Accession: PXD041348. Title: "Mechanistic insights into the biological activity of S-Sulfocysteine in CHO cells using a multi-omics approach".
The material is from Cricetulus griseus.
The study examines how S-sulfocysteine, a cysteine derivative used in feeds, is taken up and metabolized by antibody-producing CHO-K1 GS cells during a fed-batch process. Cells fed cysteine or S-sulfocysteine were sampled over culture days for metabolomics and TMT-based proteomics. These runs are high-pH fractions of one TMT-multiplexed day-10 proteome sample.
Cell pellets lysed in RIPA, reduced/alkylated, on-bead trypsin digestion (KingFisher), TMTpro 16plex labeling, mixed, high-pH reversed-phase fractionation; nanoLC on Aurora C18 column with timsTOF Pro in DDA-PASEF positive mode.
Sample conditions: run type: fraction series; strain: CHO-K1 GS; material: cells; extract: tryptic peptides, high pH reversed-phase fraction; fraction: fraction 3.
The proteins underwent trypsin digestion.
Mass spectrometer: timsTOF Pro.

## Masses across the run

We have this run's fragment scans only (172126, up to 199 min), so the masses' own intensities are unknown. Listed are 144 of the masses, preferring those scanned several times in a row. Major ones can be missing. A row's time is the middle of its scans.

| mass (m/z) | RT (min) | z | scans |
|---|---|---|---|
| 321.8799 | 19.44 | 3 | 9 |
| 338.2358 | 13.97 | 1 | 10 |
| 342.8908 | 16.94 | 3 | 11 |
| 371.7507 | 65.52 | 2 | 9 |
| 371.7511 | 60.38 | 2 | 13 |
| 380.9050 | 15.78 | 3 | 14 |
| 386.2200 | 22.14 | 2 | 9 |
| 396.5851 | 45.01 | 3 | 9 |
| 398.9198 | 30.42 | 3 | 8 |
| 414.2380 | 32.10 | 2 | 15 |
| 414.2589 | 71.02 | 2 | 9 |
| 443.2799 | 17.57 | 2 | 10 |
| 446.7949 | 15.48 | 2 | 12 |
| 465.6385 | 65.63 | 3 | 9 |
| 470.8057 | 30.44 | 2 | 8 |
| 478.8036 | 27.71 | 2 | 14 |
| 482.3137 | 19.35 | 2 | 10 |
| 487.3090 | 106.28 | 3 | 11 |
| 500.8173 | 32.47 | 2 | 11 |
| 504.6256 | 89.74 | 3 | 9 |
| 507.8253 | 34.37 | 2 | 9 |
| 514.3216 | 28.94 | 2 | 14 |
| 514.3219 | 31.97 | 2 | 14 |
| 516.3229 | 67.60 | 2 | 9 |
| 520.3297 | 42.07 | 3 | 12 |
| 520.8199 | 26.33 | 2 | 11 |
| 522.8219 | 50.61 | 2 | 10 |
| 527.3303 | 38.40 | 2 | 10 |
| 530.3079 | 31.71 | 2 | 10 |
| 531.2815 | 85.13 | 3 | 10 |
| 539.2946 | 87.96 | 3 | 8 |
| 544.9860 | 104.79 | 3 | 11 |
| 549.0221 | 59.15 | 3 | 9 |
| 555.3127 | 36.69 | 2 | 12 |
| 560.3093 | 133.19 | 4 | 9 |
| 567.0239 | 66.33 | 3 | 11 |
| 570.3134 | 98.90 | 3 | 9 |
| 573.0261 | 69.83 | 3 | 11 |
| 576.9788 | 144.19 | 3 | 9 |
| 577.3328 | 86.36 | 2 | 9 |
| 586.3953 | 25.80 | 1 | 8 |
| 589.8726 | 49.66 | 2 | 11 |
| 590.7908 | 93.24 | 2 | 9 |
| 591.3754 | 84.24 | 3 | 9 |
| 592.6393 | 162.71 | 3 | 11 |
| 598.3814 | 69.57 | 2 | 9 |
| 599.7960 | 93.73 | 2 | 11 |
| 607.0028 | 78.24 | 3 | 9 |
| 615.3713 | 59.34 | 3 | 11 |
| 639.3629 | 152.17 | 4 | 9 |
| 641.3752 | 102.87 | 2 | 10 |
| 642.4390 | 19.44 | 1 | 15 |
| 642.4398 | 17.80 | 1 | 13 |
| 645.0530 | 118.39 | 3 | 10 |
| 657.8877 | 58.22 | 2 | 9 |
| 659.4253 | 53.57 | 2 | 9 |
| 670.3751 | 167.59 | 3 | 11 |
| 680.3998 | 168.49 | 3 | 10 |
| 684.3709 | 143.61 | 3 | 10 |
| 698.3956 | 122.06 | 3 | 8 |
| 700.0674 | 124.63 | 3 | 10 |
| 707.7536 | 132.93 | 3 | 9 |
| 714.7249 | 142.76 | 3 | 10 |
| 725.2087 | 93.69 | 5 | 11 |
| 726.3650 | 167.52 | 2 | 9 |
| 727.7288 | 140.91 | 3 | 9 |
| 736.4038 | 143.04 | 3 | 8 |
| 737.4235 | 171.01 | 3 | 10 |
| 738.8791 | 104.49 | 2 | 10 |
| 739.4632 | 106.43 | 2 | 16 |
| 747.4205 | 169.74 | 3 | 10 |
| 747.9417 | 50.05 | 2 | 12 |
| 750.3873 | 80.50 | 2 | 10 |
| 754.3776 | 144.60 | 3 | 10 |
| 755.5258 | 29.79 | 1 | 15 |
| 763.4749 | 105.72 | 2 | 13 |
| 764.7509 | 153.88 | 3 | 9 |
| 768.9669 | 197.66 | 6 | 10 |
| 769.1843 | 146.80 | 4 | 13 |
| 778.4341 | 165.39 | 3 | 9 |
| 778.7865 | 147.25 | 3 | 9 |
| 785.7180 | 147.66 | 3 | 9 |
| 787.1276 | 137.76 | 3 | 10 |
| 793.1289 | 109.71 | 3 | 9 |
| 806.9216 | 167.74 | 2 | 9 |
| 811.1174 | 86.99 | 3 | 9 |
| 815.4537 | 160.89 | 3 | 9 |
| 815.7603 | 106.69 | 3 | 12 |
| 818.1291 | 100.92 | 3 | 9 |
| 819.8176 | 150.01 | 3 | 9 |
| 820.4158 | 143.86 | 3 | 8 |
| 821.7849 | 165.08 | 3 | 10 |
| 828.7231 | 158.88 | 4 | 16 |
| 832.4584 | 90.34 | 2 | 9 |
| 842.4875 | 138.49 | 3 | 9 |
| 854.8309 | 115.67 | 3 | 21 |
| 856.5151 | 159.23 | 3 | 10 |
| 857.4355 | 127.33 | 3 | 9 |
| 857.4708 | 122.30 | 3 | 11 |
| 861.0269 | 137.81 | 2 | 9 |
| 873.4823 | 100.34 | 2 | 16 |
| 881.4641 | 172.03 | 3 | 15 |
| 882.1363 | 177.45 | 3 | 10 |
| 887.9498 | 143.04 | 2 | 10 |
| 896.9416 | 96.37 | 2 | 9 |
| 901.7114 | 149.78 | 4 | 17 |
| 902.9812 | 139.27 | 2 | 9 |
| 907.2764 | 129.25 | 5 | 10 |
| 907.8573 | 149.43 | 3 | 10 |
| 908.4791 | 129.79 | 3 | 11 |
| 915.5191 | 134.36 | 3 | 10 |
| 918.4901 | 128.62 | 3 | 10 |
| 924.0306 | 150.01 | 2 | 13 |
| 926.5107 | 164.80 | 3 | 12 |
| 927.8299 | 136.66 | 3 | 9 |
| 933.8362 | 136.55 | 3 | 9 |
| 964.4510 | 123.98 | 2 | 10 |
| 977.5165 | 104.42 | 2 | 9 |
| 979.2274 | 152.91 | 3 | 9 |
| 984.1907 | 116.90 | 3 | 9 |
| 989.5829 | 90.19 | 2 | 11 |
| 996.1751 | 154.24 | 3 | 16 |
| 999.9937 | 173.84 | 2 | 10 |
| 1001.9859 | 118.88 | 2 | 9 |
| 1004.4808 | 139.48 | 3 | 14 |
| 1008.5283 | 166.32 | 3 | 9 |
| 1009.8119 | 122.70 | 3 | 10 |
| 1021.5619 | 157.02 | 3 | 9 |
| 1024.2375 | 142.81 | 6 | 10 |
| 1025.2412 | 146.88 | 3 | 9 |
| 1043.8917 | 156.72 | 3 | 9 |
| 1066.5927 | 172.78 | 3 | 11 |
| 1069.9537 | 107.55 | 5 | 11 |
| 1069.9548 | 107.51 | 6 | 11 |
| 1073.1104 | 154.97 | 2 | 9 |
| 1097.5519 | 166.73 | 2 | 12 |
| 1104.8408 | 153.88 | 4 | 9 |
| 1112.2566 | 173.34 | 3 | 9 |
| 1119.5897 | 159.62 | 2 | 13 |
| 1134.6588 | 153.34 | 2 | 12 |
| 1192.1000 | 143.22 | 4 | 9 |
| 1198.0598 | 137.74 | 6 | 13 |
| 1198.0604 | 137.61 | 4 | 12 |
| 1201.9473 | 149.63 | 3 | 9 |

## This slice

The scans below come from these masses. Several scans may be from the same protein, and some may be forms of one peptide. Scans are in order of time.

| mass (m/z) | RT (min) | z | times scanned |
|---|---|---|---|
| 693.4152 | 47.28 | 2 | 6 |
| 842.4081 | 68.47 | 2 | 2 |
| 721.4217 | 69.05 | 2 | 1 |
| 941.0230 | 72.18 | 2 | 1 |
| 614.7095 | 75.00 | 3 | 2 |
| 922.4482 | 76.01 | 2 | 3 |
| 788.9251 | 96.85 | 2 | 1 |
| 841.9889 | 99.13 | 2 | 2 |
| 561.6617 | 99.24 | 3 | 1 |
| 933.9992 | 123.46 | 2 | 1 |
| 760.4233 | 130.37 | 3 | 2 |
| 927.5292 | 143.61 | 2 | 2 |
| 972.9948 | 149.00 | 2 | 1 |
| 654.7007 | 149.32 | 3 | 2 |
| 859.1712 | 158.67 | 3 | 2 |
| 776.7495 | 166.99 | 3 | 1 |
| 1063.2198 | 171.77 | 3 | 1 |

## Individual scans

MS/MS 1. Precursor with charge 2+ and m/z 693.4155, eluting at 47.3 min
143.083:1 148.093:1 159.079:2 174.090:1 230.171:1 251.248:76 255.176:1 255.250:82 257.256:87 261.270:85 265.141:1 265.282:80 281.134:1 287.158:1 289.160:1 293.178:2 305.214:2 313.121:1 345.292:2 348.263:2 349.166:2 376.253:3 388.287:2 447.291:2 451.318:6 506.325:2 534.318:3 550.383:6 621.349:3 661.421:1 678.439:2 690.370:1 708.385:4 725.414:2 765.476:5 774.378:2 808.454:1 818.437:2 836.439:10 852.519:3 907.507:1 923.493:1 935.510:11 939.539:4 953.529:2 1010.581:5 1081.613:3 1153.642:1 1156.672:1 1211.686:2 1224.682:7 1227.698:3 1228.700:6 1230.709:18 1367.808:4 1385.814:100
Identified fragments: 451.318: y1 +K[+304.2071] | 550.383: y2 +V | 678.439: y3 +Q | 765.476: y4 +S | 852.519: y5 +S | 939.539: y6 +S | 1010.581: y7 +A | 376.253: b1 +[+304.2071]-A | 447.291: b2 +A | 534.318: b3 +S | 621.349: b4 +S | 708.385: b5 +S | 836.439: b6 +Q | 935.510: b7 +V | 661.421: y3-NH3 | 690.370: b5-H2O | 818.437: b6-H2O | 348.263: a1 | 506.325: a3 | 907.507: a7 | 1385.814: parent | 305.214: whole tag
Top hit: [+304.2071]-AASSSQVK[+304.2071] (fairly confident, 90%)
Source protein: Craniofacial development protein 1 (I79_018423, G3I4P0)

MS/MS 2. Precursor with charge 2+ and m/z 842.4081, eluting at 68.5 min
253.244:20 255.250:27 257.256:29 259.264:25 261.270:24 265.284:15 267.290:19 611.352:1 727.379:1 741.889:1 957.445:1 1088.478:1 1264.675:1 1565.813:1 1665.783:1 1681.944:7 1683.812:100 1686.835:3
Identified fragments: 611.352: y2 +C[+57.0215]K[+304.2071] | 957.445: y5 +GC[+57.0215]E | 1088.478: y6 +M | 727.379: b3 +[+304.2071]-YQM | 1683.812: parent
Top hit: [+304.2071]-YQMGC[+57.0215]EC[+57.0215]K[+304.2071] (fairly confident, 90%)
Source protein: Metalloproteinase inhibitor 2 (Timp2, A0A8C2MPY2)

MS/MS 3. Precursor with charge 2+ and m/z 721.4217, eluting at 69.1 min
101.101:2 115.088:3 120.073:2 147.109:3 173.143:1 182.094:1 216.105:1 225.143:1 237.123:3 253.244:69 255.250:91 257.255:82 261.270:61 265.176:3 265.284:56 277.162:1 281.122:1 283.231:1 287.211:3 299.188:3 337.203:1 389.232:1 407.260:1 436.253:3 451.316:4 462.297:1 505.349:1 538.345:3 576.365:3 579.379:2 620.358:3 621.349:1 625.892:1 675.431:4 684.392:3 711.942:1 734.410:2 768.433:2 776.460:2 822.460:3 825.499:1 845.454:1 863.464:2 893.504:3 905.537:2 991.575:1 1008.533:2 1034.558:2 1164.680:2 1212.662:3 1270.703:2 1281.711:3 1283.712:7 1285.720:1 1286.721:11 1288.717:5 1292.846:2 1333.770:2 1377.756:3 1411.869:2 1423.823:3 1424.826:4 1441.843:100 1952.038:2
Identified fragments: 451.316: y1 +K[+304.2071] | 579.379: y2 +Q | 822.460: y4 +NE | 893.504: y5 +A | 436.253: b1 +[+304.2071]-M | 734.410: b4 +IAN | 863.464: b5 +E | 845.454: b5-H2O
Top hit: [+304.2071]-MIANEQK[+304.2071] (fairly confident, 90%)
Source protein: Ubiquitin carboxyl-terminal hydrolase 48 (Usp48, A0A8C2MRB8)

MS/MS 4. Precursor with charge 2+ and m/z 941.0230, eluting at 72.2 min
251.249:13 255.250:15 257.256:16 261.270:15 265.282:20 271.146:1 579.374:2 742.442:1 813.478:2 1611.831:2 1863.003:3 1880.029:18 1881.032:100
Identified fragments: 579.374: y2 +QK[+304.2071] | 742.442: y3 +Y | 813.478: y4 +A | 1881.032: parent
Top hit: [+304.2071]-TSQQGYVAYQK[+304.2071] (fairly confident, 90%)
Source protein: Ubiquitin carboxyl-terminal hydrolase 48 (Usp48, A0A8C2MRB8)

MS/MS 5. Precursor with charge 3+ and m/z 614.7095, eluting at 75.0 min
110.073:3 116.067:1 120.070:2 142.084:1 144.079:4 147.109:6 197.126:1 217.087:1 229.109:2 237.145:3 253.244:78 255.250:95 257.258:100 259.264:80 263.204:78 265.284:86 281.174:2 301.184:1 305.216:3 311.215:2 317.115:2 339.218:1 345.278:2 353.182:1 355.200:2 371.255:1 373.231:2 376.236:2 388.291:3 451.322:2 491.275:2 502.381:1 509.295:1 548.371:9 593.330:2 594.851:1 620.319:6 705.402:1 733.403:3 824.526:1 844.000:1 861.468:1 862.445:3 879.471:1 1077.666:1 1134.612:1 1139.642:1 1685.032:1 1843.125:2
Identified fragments: 451.322: y1 +K[+304.2071] | 548.371: y2 +P | 491.275: b2 +[+304.2071]-AD | 620.319: b3 +E | 733.403: b4 +L | 862.445: b5 +E | 305.216: whole tag
Top hit: [+304.2071]-ADELEK[+304.2071]PK[+304.2071] (fairly confident, 90%)
Source protein: Craniofacial development protein 1 (I79_018423, G3I4P0)

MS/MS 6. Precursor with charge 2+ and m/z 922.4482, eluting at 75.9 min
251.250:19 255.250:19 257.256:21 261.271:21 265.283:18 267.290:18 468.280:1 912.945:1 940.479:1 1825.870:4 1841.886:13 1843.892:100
Identified fragments: 940.479: y5 | 468.280: b1 +[+304.2071]-Y | 1843.892: parent
Top hit: [+304.2071]-YFC[+57.0215]ENC[+57.0215]QSK[+304.2071] (fairly confident, 90%)
Source protein: Ubiquitin carboxyl-terminal hydrolase 48 (Usp48, A0A8C2MRB8)

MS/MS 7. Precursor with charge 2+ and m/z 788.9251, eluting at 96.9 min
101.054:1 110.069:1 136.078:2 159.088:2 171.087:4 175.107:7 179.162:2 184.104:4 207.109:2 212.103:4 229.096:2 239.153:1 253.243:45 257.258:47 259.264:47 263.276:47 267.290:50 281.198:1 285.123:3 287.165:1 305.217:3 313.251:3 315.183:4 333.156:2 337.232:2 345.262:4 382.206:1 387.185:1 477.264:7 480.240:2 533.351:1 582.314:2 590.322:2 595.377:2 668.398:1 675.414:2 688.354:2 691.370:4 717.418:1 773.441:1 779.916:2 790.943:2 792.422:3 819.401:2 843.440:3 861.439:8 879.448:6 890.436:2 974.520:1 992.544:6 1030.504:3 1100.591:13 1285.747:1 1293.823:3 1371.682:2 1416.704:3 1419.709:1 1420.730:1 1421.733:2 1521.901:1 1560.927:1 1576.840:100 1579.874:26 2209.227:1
Identified fragments: 1100.591: y11 | 477.264: b2 +[+304.2071]-GD | 688.354: b4 +PN | 819.401: b5 +M | 890.436: b6 +A | 1030.504: b8-H2O | 779.916: parent-H2O^2 | 1576.840: parent | 305.217: whole tag
Top hit: [+304.2071]-GDPNMASAVAAIR (fairly confident, 90%)
Source protein: Translation initiation factor eIF2B subunit alpha (Eif2b1, A0A8C2MXF7)

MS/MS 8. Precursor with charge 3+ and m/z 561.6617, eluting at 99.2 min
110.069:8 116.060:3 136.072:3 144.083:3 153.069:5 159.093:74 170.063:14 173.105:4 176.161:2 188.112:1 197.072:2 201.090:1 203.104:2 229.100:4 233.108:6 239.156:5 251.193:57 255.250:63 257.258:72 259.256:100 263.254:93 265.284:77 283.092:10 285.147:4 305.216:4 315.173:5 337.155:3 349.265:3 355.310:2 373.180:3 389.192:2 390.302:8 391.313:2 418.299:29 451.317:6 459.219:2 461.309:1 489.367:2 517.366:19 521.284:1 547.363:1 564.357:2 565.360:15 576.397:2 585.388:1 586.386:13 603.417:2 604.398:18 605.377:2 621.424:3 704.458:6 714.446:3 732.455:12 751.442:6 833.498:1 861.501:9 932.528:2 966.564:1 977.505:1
Identified fragments: 451.317: y1 +K[+304.2071] | 565.360: y2 +N | 751.442: y3 +W | 418.299: b1 +[+304.2071]-L | 517.366: b2 +V | 604.398: b3 +S | 732.455: b4 +Q | 861.501: b5 +E | 932.528: b6 +A | 586.386: b3-H2O | 714.446: b4-H2O | 390.302: a1 | 489.367: a2 | 576.397: a3 | 704.458: a4 | 833.498: a5 | 159.093: imm W | 305.216: whole tag
Top hit: [+304.2071]-LVSQEAWNK[+304.2071] (confident, 99%)
Source protein: Ubiquitin carboxyl-terminal hydrolase 48 (Usp48, A0A8C2MRB8)

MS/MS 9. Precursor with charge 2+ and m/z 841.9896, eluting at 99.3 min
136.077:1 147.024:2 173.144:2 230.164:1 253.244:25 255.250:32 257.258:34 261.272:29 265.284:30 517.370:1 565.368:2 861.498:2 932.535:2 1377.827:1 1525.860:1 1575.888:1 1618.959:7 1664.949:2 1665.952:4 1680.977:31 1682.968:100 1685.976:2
Same neutral mass as scan 8, at another charge and at about the same time. Recurring here: scan 8's b2, b5, b6 and y2.
Identified fragments: 565.368: y2 +NK[+304.2071] | 517.370: b2 +[+304.2071]-LV | 861.498: b5 +SQE | 932.535: b6 +A | 1682.968: parent
Top hit: [+304.2071]-LVSQEAWNK[+304.2071] (fairly confident, 90%)
Source protein: Ubiquitin carboxyl-terminal hydrolase 48 (Usp48, A0A8C2MRB8)

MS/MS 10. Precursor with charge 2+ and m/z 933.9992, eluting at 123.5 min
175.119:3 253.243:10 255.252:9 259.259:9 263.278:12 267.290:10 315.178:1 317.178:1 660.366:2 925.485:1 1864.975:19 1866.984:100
Identified fragments: 175.119: y1 +R | 660.366: y6 | 925.485: parent-NH3^2 | 1866.984: parent
Top hit: [+304.2071]-SLNSSIWDGSEVLR (tentative, 60%)
Source protein: Protein PAT1 homolog 1 (Patl1, A0A9J7GWY9), if the peptide is right

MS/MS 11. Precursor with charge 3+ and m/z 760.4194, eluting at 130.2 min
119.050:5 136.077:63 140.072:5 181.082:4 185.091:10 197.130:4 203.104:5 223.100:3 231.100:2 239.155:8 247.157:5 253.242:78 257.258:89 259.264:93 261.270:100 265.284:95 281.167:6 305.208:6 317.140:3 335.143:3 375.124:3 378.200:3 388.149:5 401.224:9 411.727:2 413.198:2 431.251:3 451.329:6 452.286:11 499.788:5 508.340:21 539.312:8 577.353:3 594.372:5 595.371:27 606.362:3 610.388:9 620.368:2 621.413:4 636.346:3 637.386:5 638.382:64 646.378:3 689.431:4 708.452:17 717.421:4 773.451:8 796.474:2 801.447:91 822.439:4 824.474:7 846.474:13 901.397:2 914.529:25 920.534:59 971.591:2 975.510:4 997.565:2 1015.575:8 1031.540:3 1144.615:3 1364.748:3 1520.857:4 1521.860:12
Identified fragments: 508.340: y2 +GK[+304.2071] | 595.371: y3 +S | 708.452: y4 +L | 920.534: y6 +PD | 452.286: b1 +[+304.2071]-F | 539.312: b2 +S | 638.382: b3 +V | 801.447: b4 +Y | 914.529: b5 +I | 1015.575: b6 +T | 1144.615: b7 +E | 620.368: b3-H2O | 997.565: b6-H2O | 610.388: a3 | 773.451: a4 | 378.200: internal YIT | 136.077: imm Y
Top hit: [+304.2071]-FSVYITESQPDLSGK[+304.2071] (confident, 99%)
Source protein: Translation initiation factor eIF2B subunit alpha (Eif2b1, A0A8C2MXF7)

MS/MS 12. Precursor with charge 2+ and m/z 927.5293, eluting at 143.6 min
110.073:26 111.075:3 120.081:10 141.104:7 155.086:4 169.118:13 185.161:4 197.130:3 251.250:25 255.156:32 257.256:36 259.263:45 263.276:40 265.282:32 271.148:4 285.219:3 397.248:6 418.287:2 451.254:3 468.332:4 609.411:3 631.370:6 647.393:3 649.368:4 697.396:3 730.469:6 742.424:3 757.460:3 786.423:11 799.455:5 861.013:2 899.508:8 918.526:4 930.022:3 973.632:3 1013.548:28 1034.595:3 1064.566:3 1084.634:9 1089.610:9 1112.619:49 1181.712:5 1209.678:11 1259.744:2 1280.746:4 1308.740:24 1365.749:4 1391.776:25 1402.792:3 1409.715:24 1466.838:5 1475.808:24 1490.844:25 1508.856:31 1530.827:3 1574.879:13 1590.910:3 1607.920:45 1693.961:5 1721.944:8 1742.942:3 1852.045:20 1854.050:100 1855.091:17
Identified fragments: 742.424: y7 | 649.368: b3 +[+304.2071]-ALC[+57.0215] | 786.423: b4 +H | 899.508: b5 +L | 1013.548: b6 +N | 1112.619: b7 +V | 1209.678: b8 +P | 1308.740: b9 +V | 1508.856: b11 +TV | 1607.920: b12 +V | 861.013: b13^2 +L | 1391.776: b10-H2O | 1490.844: b11-H2O | 1590.910: b12-NH3 | 1280.746: a9 | 918.526: parent-H2O^2 | 1854.050: parent | 110.073: imm H | 111.075: imm H M+1
Top hit: [+304.2071]-ALC[+57.0215]HLNVPVTVVLD (confident, 99%)
Source protein: Translation initiation factor eIF2B subunit alpha (Eif2b1, A0A8C2MXF7)

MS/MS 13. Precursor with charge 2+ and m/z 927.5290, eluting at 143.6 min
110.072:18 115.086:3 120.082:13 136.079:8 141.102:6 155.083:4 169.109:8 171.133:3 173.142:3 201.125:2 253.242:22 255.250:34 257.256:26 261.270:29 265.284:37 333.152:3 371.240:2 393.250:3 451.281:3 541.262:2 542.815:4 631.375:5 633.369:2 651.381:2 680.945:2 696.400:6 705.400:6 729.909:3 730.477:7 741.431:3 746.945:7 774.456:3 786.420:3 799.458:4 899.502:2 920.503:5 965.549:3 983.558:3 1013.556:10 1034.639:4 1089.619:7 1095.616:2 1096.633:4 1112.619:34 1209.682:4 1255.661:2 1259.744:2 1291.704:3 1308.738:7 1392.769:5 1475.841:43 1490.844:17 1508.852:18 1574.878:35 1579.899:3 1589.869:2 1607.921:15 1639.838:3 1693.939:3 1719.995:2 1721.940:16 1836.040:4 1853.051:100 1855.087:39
The same precursor as scan 12 and at about the same time. Shared peaks include that scan's b4, b5, b6, b7, b8, b9, b11 and b12.
Identified fragments: 786.420: b4 | 899.502: b5 +L | 1013.556: b6 +N | 1112.619: b7 +V | 1209.682: b8 +P | 1308.738: b9 +V | 705.400: b10^2 +T | 1508.852: b11 +V | 1607.921: b12 +V | 1291.704: b9-NH3 | 1392.769: b10-NH3 | 696.400: b10-H2O^2 | 1490.844: b11-H2O | 110.072: imm H
Top hit: [+304.2071]-ALC[+57.0215]HLNVPVTVVLD (confident, 99%)
Source protein: Translation initiation factor eIF2B subunit alpha (Eif2b1, A0A8C2MXF7)

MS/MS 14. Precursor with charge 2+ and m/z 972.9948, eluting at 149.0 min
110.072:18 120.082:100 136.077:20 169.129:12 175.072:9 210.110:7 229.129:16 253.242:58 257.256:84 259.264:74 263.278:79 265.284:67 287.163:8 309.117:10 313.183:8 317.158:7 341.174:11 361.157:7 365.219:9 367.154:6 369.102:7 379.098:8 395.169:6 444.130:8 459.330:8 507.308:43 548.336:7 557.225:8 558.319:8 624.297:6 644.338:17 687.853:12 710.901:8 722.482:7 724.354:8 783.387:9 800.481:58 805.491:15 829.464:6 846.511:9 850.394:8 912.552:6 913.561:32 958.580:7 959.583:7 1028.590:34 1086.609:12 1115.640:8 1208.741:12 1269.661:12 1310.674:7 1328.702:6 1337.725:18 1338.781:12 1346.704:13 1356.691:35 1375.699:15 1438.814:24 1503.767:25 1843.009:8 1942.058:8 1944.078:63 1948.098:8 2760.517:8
Identified fragments: no ion series assigned
Top hit: no confident match

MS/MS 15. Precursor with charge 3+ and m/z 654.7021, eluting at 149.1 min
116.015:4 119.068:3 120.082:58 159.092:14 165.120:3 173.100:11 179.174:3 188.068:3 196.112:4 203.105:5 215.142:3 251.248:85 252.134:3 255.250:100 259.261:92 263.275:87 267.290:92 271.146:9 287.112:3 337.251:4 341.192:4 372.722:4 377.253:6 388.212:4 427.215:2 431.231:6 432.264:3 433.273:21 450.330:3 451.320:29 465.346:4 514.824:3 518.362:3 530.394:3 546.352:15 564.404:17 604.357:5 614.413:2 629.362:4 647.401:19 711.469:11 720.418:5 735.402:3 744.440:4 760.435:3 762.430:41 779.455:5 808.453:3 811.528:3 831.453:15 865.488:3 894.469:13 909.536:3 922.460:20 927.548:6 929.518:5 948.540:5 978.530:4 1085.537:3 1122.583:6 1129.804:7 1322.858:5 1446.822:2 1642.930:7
Identified fragments: 451.320: y1 +K[+304.2071] | 564.404: y2 +L | 711.469: y3 +F | 927.548: y5 +SE | 433.273: b1 +[+304.2071]-Q | 546.352: b2 +L | 647.401: b3 +T | 762.430: b4 +D | 922.460: b5 +C[+57.0215] | 1122.583: b7 +IS | 909.536: y5-H2O | 518.362: a2 | 894.469: a5 | 120.082: imm F
Top hit: [+304.2071]-QLTDC[+57.0215]ISEFLK[+304.2071] (confident, 99%)
Source protein: Ubiquitin carboxyl-terminal hydrolase 48 (Usp48, A0A8C2MRB8)

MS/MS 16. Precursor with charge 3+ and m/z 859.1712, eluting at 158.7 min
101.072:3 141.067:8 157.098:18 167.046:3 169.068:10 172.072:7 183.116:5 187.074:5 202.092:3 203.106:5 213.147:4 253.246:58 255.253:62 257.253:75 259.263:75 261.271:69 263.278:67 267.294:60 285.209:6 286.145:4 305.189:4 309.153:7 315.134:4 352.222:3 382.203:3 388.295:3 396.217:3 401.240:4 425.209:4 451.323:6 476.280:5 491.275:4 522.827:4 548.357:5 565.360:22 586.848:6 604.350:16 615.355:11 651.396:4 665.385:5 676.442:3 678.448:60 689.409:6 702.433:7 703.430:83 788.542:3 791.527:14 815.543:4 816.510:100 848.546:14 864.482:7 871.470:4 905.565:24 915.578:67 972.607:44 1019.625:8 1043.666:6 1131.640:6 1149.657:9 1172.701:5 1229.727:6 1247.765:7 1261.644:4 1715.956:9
Identified fragments: 451.323: y1 +K[+304.2071] | 565.360: y2 +N | 678.448: y3 +I | 791.527: y4 +I | 848.546: y5 +G | 905.565: y6 +G | 1019.625: y7 +N | 491.275: b2 +[+304.2071]-AD | 703.430: b4 +LV | 816.510: b5 +I | 915.578: b6 +V | 972.607: b7 +G | 1172.701: b9 +AE | 1229.727: b10 +G | 1131.640: y8-NH3 | 615.355: y9-H2O^2 | 665.385: y10-NH3^2 | 157.098: internal VG | 172.072: internal NG
Top hit: [+304.2071]-ADLVIVGAEGVVENGGIINK[+304.2071] (confident, 99%)
Source protein: Translation initiation factor eIF2B subunit alpha (Eif2b1, A0A8C2MXF7)

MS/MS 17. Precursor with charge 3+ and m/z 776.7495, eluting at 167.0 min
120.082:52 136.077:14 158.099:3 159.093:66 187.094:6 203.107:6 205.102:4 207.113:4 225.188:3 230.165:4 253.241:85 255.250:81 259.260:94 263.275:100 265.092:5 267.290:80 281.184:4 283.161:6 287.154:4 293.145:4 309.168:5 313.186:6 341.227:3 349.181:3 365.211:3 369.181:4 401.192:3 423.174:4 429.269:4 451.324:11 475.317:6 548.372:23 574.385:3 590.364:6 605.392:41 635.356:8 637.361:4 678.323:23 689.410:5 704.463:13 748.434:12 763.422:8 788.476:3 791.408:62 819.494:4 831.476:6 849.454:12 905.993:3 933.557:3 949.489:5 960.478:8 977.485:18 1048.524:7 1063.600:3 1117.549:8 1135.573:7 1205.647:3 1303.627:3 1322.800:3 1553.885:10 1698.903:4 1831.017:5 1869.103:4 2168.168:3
Identified fragments: 451.324: y1 +K[+304.2071] | 548.372: y2 +P | 605.392: y3 +G | 704.463: y4 +V | 819.494: y5 +D | 678.323: b3 +[+304.2071]-EDE | 791.408: b4 +L | 977.485: b5 +W | 1048.524: b6 +A | 1135.573: b7 +S | 1117.549: b7-H2O | 949.489: a5 | 120.082: imm F | 159.093: imm W
Top hit: [+304.2071]-EDELWASFLNDVGPK[+304.2071] (confident, 99%)
Source protein: Craniofacial development protein 1 (I79_018423, G3I4P0)

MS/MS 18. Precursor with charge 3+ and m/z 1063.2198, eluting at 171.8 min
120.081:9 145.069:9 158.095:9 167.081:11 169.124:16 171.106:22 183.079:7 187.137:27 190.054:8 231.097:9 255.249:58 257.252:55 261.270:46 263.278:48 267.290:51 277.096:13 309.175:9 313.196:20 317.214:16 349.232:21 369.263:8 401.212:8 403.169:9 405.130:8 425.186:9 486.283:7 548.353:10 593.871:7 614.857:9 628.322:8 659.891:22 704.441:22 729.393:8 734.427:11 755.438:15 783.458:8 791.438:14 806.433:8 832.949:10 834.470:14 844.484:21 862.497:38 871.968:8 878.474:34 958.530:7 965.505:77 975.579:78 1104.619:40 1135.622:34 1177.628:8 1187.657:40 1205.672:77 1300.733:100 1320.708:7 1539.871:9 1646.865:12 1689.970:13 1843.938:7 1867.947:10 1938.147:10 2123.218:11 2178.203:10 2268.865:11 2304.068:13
Identified fragments: 548.353: y4 | 734.427: y6 +GE | 791.438: y7 +G | 878.474: y8 +S | 965.505: y9 +S | 1135.622: y11 +AV | 862.497: b6 | 975.579: b7 +I | 1104.619: b8 +E | 1205.672: b9 +T | 158.095: y1-NH3 | 844.484: b6-H2O | 1187.657: b9-H2O | 1300.733: b10-H2O | 1646.865: b13-H2O | 231.097: internal ET | 120.081: imm F
Top hit: [+304.2071]-ANLTSAIETLC[+57.0215]SVDSSVAVSSGGELFLR (fairly confident, 90%)
Source protein: Translation initiation factor eIF2B subunit alpha (Eif2b1, A0A8C2MXF7)

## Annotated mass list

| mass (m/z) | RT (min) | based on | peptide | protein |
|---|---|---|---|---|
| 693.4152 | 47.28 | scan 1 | [+304.2071]-AASSSQVK[+304.2071] | Craniofacial development protein 1 (G3I4P0) |
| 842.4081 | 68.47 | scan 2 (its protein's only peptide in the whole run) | [+304.2071]-YQMGC[+57.0215]EC[+57.0215]K[+304.2071] | Timp2 (rests on one peptide) |
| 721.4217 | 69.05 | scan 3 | [+304.2071]-MIANEQK[+304.2071] | Usp48 |
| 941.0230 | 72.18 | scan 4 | [+304.2071]-TSQQGYVAYQK[+304.2071] | Usp48 |
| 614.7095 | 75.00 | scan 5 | [+304.2071]-ADELEK[+304.2071]PK[+304.2071] | Craniofacial development protein 1 (G3I4P0) |
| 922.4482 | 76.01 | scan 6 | [+304.2071]-YFC[+57.0215]ENC[+57.0215]QSK[+304.2071] | Usp48 |
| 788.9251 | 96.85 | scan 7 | [+304.2071]-GDPNMASAVAAIR | Eif2b1 |
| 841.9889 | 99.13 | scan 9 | [+304.2071]-LVSQEAWNK[+304.2071] | Usp48 |
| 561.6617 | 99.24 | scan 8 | [+304.2071]-LVSQEAWNK[+304.2071] | Usp48 |
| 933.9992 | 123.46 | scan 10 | [+304.2071]-SLNSSIWDGSEVLR (uncertain) | Patl1, if the peptide is right |
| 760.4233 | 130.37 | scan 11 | [+304.2071]-FSVYITESQPDLSGK[+304.2071] | Eif2b1 |
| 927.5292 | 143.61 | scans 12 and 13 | [+304.2071]-ALC[+57.0215]HLNVPVTVVLD | Eif2b1 |
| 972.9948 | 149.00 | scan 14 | not assigned | - |
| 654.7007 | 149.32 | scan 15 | [+304.2071]-QLTDC[+57.0215]ISEFLK[+304.2071] | Usp48 |
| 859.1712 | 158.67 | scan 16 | [+304.2071]-ADLVIVGAEGVVENGGIINK[+304.2071] | Eif2b1 |
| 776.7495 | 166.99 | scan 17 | [+304.2071]-EDELWASFLNDVGPK[+304.2071] | Craniofacial development protein 1 (G3I4P0) |
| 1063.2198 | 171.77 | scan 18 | [+304.2071]-ANLTSAIETLC[+57.0215]SVDSSVAVSSGGELFLR | Eif2b1 |

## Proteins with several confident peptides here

- Scans 1, 5 and 17: 3 peptides of Craniofacial development protein 1 (I79_018423, G3I4P0). These scans cover residues 107-121, 124-131 and 148-155 of its 339 residues.
- Scans 3, 4, 6, 8, 9 and 15: 5 peptides of Ubiquitin carboxyl-terminal hydrolase 48 (Usp48, A0A8C2MRB8). These scans cover residues 276-286, 296-304, 695-703, 740-746 and 966-976 of its 1082 residues.
- Scans 7, 11, 12, 13, 16 and 18: 5 peptides of Translation initiation factor eIF2B subunit alpha (Eif2b1, A0A8C2MXF7). These scans cover residues 16-28, 47-74, 148-162, 167-180 and 190-209 of its 305 residues.